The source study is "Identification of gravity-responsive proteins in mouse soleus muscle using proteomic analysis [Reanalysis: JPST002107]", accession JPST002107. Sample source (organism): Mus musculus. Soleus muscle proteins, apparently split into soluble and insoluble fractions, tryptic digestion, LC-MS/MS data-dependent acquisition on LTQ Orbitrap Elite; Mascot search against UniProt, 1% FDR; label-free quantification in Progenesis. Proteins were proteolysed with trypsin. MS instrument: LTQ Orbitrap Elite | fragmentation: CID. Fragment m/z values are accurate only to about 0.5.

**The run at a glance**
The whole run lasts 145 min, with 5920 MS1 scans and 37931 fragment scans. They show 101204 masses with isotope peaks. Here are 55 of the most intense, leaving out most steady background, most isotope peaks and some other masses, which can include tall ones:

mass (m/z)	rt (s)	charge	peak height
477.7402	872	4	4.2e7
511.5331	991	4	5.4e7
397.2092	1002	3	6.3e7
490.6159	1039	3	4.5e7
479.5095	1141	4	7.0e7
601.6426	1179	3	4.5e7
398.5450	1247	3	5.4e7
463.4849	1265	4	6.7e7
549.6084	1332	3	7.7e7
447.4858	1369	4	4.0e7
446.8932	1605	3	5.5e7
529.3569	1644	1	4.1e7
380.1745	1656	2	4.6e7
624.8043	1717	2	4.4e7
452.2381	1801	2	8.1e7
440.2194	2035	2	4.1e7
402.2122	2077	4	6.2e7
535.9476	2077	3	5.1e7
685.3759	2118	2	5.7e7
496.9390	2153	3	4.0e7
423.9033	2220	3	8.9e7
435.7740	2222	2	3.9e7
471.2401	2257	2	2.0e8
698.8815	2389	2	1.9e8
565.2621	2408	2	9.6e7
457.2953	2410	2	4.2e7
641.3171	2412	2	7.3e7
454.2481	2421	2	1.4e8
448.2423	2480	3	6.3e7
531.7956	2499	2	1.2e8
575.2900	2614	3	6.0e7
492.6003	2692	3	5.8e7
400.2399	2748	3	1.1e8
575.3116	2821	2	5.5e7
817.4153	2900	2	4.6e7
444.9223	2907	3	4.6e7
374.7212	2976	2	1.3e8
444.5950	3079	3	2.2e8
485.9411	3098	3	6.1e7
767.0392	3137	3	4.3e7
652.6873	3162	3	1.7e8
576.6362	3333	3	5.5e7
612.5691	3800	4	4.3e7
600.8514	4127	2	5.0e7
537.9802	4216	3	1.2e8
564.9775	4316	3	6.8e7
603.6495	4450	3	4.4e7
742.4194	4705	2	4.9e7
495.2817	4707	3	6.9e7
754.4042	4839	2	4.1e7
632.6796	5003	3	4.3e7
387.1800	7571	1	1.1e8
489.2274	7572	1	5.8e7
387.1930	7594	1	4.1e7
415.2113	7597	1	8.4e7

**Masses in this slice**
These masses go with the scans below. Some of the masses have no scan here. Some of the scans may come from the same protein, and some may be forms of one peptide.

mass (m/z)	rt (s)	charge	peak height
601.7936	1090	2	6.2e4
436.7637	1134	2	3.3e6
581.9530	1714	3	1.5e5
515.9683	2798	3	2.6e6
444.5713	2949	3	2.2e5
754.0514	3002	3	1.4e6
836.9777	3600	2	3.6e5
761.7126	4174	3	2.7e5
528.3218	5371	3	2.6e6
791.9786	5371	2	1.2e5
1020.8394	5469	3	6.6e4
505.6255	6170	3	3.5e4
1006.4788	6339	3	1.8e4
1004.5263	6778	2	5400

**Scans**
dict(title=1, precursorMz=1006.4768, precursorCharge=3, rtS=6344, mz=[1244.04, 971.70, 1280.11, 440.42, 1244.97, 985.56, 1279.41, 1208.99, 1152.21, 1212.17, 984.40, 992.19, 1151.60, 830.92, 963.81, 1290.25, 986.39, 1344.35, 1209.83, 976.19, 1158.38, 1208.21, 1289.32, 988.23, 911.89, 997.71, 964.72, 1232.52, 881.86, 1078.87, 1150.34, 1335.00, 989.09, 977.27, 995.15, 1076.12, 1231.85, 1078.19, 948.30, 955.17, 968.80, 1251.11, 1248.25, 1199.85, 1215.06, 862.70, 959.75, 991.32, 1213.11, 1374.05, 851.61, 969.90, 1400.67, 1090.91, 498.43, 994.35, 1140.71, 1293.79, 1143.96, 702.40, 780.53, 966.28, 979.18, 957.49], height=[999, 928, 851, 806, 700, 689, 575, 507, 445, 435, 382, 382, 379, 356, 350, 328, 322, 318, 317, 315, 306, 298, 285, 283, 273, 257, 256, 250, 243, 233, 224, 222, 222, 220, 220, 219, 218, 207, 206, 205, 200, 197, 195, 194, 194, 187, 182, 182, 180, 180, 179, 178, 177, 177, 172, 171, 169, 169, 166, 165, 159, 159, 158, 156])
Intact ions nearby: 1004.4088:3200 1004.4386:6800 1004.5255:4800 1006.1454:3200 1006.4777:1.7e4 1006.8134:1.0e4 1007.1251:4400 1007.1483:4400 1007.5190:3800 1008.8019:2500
Ion assignments: 440.42 [y4] | 702.40 [y6] | 955.17 [b17-H2O++] | 957.49 [y16++] | 963.81 [b17++] | 991.32 [b9] | 1078.87 [y18++] | 1152.21 [y19++] | 1158.38 [b20++] | 1208.99 [y20++] | 1232.52 [b21++] | 1244.04 [y21++] | 1280.11 [y22++] | 1374.05 [b24++] | 1400.67 [y24++]
First choice: C[+57.0215]GNQAAIM[+15.9949]ELDDTLKYSFLQ[+0.9840]FDPAPR
Match confidence: 70%
Close rivals: C[+57.0215]GNQAAIM[+15.9949]ELDDTLKYSFLQFDPAPR with an M+1 precursor, 25%

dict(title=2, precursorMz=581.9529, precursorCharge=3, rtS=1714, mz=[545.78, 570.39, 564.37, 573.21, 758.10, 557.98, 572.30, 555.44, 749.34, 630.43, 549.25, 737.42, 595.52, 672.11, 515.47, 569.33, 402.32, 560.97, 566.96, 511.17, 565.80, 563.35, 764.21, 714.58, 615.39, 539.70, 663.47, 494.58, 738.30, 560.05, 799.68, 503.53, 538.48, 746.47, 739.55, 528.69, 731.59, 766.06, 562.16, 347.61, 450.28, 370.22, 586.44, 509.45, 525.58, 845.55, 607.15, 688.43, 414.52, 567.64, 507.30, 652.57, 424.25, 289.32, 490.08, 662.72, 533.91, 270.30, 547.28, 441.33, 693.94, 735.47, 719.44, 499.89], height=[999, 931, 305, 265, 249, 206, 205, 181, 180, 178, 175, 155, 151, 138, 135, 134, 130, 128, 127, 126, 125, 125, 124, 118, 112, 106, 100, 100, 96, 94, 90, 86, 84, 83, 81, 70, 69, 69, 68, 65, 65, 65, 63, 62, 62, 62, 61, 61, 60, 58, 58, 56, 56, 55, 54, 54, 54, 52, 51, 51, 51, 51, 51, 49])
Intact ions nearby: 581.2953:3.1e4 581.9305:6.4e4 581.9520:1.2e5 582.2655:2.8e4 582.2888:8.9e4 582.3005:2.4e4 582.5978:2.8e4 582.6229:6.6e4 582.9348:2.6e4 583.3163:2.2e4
Ion assignments: 289.32 [y2] | 402.32 [y3] | 441.33 [b4] | 450.28 [b8++] | 503.53 [y8++] | 507.30 [b9++] | 515.47 [y4] | 555.44 [b5] | 557.98 [b10++] | 595.52 [y10++] | 615.39 [b11++] | 630.43 [y5] | 672.11 [b12++] | 731.59 [y6] | 739.55 [b7] | 758.10 [y13++] | 845.55 [y7]
First choice: KTPNNPSC[+57.0215]NTDLINR
Match confidence: 99%

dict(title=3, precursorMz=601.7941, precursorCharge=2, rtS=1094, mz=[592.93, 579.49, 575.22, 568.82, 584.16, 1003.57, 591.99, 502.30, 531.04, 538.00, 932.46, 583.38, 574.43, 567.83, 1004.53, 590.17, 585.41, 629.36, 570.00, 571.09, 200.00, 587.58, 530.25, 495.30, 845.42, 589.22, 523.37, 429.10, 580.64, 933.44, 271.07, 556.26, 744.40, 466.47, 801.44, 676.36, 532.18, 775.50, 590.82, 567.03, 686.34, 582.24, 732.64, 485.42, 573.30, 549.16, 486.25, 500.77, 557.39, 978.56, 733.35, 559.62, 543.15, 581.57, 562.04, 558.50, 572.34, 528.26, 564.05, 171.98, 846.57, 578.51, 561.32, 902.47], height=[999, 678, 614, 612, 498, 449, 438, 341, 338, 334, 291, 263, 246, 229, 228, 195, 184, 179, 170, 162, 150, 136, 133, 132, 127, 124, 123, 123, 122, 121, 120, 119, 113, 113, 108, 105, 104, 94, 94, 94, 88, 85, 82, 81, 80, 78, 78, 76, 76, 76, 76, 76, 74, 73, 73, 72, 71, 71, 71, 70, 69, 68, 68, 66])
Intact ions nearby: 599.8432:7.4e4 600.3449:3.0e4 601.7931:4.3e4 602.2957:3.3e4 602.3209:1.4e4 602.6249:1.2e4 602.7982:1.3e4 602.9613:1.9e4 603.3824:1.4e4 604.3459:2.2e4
Ion assignments: 171.98 [a2] | 200.00 [b2] | 271.07 [b3] | 502.30 [y8++] | 538.00 [y9++] | 556.26 [b6-H2O] | 592.93 [precursor-H2O++] | 629.36 [y4] | 744.40 [y5] | 845.42 [y6] | 846.57 [y6 M+1] | 932.46 [y7] | 933.44 [y7 M+1] | 1003.57 [y8] | 1004.53 [y8 M+1]
First choice: [+57.0215]-AAASTDYYKR
Match confidence: 75%

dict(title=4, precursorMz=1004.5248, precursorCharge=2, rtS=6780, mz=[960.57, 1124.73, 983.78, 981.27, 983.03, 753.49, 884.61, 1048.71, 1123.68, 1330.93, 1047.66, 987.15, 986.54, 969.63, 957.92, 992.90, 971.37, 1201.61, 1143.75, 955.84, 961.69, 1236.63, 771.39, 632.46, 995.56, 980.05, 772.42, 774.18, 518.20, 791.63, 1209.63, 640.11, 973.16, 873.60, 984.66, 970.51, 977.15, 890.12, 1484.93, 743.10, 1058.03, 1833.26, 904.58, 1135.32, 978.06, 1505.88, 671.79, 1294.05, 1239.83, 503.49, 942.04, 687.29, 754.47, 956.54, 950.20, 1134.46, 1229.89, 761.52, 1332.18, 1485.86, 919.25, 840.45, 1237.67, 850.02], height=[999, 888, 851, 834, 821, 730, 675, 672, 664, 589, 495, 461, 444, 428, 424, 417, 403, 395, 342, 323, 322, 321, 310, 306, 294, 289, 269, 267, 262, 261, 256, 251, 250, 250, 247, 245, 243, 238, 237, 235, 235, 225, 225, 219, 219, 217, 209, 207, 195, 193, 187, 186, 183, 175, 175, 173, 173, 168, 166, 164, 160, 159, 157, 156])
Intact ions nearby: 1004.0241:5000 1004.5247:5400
Ion assignments: 503.49 [y4] | 632.46 [y5] | 774.18 [y13-H2O++] | 873.60 [y7] | 890.12 [y15++] | 960.57 [y8] | 961.69 [y8 M+1] | 995.56 [precursor-H2O++] | 1048.71 [b9] | 1123.68 [y9] | 1236.63 [y10] | 1237.67 [y10 M+1] | 1505.88 [b13]
First choice: [+43.0058]-SVTLQTVLYSLQEEQAR
Match confidence: 40%

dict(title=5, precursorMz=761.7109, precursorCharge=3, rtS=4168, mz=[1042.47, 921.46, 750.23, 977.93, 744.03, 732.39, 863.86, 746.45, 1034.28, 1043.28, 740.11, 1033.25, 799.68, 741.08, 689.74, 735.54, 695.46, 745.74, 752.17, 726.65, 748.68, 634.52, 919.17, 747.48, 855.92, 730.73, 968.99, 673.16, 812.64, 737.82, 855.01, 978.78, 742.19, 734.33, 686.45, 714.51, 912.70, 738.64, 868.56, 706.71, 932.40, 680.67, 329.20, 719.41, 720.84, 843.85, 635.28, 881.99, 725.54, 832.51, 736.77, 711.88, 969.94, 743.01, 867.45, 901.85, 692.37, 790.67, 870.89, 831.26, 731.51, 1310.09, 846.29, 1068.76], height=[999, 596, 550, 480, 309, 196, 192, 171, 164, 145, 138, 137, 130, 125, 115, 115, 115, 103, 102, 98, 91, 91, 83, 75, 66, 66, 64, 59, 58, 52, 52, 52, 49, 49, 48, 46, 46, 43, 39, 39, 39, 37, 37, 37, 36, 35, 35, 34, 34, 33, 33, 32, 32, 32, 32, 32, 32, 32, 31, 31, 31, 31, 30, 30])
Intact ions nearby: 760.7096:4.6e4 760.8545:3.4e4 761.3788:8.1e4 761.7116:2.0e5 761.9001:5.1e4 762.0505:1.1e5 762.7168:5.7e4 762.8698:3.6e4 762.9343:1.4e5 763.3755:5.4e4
Ion assignments: 329.20 [b3] | 634.52 [y9++] | 686.45 [b6] | 695.46 [y16+++] | 740.11 [y11-H2O++] | 748.68 [y11++] | 799.68 [y12++] | 863.86 [y13++] | 921.46 [y14++] | 977.93 [y15++] | 1042.47 [y16++]
First choice: AQEIDQ[+0.9840]TNDFKNLREFWK
Match confidence: 50%
Close rivals: AQEIDQTNDFKN[+0.9840]LREFWK, 25%; AQEIDQTN[+0.9840]DFKNLREFWK, 5%

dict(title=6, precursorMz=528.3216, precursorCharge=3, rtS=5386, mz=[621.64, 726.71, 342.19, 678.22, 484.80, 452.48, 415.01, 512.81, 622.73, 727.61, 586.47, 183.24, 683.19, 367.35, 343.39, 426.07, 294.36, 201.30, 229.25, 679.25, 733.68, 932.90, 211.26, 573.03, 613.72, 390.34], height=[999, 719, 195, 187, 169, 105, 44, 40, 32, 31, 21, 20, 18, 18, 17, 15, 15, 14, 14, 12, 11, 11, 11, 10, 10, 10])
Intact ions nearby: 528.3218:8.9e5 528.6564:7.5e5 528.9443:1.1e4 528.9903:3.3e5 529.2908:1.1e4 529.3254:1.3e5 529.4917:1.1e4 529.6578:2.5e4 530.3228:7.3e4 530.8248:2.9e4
Ion assignments: 342.19 [b3] | 415.01 [y11+++] | 452.48 [y12+++] | 484.80 [y13+++] | 586.47 [y5] | 621.64 [y11++] | 678.22 [y12++] | 726.71 [y13++]
First choice: MPIPVIQAFGILKR
Match confidence: 99%

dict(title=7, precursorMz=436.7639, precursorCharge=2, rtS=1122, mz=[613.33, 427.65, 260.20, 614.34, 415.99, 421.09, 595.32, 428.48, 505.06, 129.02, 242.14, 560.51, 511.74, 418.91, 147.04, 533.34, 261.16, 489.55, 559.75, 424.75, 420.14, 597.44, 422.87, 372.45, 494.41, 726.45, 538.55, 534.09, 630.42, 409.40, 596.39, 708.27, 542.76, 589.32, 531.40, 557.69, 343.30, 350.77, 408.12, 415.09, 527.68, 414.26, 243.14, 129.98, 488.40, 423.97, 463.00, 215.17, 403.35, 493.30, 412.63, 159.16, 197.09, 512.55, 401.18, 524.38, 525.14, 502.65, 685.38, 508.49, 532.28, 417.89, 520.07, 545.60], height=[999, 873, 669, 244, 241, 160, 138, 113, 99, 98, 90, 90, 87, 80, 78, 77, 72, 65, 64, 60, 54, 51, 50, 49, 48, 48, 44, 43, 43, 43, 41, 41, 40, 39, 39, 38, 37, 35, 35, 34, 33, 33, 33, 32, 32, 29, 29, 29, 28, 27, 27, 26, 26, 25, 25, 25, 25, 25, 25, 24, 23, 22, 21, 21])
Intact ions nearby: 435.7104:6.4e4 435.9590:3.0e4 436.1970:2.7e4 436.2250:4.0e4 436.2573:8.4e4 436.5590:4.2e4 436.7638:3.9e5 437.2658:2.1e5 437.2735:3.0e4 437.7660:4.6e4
Ion assignments: 129.02 [y1-H2O] | 147.04 [y1] | 215.17 [a2] | 242.14 [y2-H2O] | 260.20 [y2] | 343.30 [a3] | 427.65 [precursor-H2O++] | 595.32 [b5-H2O] | 613.33 [b5] | 614.34 [b5 M+1] | 630.42 [y5]
First choice: KNQIEIK
Match confidence: 45%
Close rivals: EIVRDIK, 30%

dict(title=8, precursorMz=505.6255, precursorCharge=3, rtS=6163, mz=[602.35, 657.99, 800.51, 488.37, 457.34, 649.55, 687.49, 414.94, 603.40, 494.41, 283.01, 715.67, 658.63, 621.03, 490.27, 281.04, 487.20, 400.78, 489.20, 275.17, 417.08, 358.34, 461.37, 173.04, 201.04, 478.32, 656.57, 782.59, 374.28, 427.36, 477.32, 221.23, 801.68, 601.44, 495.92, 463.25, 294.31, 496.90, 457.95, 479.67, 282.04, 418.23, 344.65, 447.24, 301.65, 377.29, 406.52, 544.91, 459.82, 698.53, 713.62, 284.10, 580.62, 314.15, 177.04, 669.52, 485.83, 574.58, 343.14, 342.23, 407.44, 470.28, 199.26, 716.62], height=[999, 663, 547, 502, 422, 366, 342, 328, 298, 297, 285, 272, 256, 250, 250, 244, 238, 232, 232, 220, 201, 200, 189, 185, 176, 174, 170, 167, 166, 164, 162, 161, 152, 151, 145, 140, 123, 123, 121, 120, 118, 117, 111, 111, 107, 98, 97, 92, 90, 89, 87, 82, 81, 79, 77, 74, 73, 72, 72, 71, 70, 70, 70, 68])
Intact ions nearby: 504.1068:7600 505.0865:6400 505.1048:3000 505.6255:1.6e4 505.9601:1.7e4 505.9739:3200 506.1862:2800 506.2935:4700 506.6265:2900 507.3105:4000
Ion assignments: 314.15 [b2] | 358.34 [y6++] | 400.78 [b6++] | 414.94 [y7++] | 457.34 [b11+++] | 488.37 [y8++] | 601.44 [y10++] | 669.52 [b5-H2O] | 687.49 [b5] | 715.67 [y6] | 716.62 [y6 M+1] | 800.51 [b6] | 801.68 [b6 M+1]
First choice: [+57.0215]-QKPEFLKTIPEK
Match confidence: 25%
Close rivals: QK[+57.0215]PEFLKTIPEK, 15%

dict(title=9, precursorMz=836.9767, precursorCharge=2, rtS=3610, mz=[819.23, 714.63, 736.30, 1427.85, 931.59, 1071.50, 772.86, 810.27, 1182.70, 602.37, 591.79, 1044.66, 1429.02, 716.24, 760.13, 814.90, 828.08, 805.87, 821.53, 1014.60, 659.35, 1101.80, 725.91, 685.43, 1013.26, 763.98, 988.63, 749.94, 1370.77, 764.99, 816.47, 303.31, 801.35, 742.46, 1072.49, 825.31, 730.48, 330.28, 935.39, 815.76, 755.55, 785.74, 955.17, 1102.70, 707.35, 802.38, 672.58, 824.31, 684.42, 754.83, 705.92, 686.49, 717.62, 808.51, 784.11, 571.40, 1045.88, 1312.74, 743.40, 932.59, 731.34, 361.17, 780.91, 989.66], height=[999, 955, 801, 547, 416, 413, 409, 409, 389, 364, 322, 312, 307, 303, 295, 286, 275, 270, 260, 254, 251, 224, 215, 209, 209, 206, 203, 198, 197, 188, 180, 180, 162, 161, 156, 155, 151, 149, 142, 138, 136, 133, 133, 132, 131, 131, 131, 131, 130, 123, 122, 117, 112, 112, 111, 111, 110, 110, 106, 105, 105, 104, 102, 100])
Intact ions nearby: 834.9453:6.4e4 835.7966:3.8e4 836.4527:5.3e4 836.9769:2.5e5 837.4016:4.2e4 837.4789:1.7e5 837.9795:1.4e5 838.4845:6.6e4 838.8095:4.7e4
Ion assignments: 361.17 [y3] | 714.63 [b13++] | 742.46 [y6-H2O] | 785.74 [b8] | 828.08 [precursor-H2O++] | 1044.66 [y9] | 1101.80 [y10] | 1102.70 [y10 M+1] | 1312.74 [b12] | 1427.85 [b13] | 1429.02 [b13 M+1]
First choice: LVVLFGVGKQRDDAR
Match confidence: 50%

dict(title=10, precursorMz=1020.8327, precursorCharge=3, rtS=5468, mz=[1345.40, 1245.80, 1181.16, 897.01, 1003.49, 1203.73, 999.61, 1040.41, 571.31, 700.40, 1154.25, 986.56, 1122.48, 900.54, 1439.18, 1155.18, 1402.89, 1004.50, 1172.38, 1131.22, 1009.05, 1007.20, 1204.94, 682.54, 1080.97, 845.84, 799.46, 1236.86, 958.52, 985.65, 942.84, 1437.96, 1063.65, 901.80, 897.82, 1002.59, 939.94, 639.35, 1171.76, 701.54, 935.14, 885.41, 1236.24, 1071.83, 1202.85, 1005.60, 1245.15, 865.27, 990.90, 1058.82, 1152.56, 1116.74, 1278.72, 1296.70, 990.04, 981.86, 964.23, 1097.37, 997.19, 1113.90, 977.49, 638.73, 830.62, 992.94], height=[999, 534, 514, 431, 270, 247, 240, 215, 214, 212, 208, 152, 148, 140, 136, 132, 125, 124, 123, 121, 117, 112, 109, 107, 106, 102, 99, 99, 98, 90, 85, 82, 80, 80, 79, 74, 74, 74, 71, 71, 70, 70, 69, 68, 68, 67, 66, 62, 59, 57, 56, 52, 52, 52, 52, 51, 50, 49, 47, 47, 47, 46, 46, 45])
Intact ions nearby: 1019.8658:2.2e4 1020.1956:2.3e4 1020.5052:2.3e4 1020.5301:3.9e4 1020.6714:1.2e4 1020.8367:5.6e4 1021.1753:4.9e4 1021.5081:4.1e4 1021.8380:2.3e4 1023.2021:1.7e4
Ion assignments: 571.31 [y5] | 700.40 [y6] | 701.54 [y6 M+1] | 799.46 [y7] | 885.41 [b16++] | 900.54 [y8] | 942.84 [b17++] | 999.61 [b18++] | 1002.59 [y16++] | 1063.65 [y9] | 1080.97 [b19++] | 1116.74 [y18++] | 1172.38 [b21-H2O++] | 1181.16 [b21++] | 1203.73 [b12-NH3] | 1236.86 [b22-H2O++] | 1245.80 [b22++]
First choice: TASGVTQLADIYEKYQ[+0.9840]DLYTVEPNNAR
Match confidence: 60%
Close rivals: TASGVTQ[+0.9840]LADIYEKYQDLYTVEPNNAR, 20%

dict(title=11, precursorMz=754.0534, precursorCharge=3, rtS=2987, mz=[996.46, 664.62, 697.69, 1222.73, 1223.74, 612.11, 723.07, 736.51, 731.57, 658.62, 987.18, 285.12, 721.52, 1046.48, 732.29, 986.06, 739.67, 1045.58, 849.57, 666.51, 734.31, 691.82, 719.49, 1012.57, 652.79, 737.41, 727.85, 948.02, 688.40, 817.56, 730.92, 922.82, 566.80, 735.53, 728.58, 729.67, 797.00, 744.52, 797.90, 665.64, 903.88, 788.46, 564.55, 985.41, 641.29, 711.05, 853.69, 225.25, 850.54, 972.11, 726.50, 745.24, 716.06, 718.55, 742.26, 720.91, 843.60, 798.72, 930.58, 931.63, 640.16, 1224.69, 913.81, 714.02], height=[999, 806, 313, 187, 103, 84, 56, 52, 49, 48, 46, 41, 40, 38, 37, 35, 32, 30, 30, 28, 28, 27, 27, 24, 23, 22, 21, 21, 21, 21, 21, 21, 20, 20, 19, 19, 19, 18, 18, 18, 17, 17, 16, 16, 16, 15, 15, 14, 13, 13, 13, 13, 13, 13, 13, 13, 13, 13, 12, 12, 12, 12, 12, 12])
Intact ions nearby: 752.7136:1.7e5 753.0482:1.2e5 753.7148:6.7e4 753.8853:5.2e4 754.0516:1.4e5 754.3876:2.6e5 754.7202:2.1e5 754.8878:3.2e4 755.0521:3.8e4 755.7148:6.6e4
Ion assignments: nothing assigned
First choice: unidentified

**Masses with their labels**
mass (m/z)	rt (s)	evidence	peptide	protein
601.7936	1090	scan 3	[+57.0215]-AAASTDYYKR (uncertain)	Pdha1, if the peptide is right
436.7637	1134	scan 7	KNQIEIK (only a guess)	-
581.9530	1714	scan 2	KTPNNPSC[+57.0215]NTDLINR	Cacna2d1
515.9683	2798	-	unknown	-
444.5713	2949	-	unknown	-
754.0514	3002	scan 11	unknown	-
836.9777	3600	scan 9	LVVLFGVGKQRDDAR (uncertain)	-
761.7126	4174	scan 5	AQEIDQ[+0.9840]TNDFKNLREFWK (site uncertain)	Ivd
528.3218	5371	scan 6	MPIPVIQAFGILKR	Fh
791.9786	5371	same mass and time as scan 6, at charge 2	MPIPVIQAFGILKR	Fh
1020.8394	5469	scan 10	TASGVTQLADIYEKYQ[+0.9840]DLYTVEPNNAR (uncertain)	Cacna2d1, if the peptide is right
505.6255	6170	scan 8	[+57.0215]-QKPEFLKTIPEK (only a guess)	Gstm1, if the peptide is right
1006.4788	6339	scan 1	C[+57.0215]GNQAAIM[+15.9949]ELDDTLKYSFLQ[+0.9840]FDPAPR (uncertain)	Ppp2ca (or a close relative)
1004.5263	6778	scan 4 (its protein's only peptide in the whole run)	[+43.0058]-SVTLQTVLYSLQEEQAR (only a guess)	Ifi35, if the peptide is right (rests on one peptide)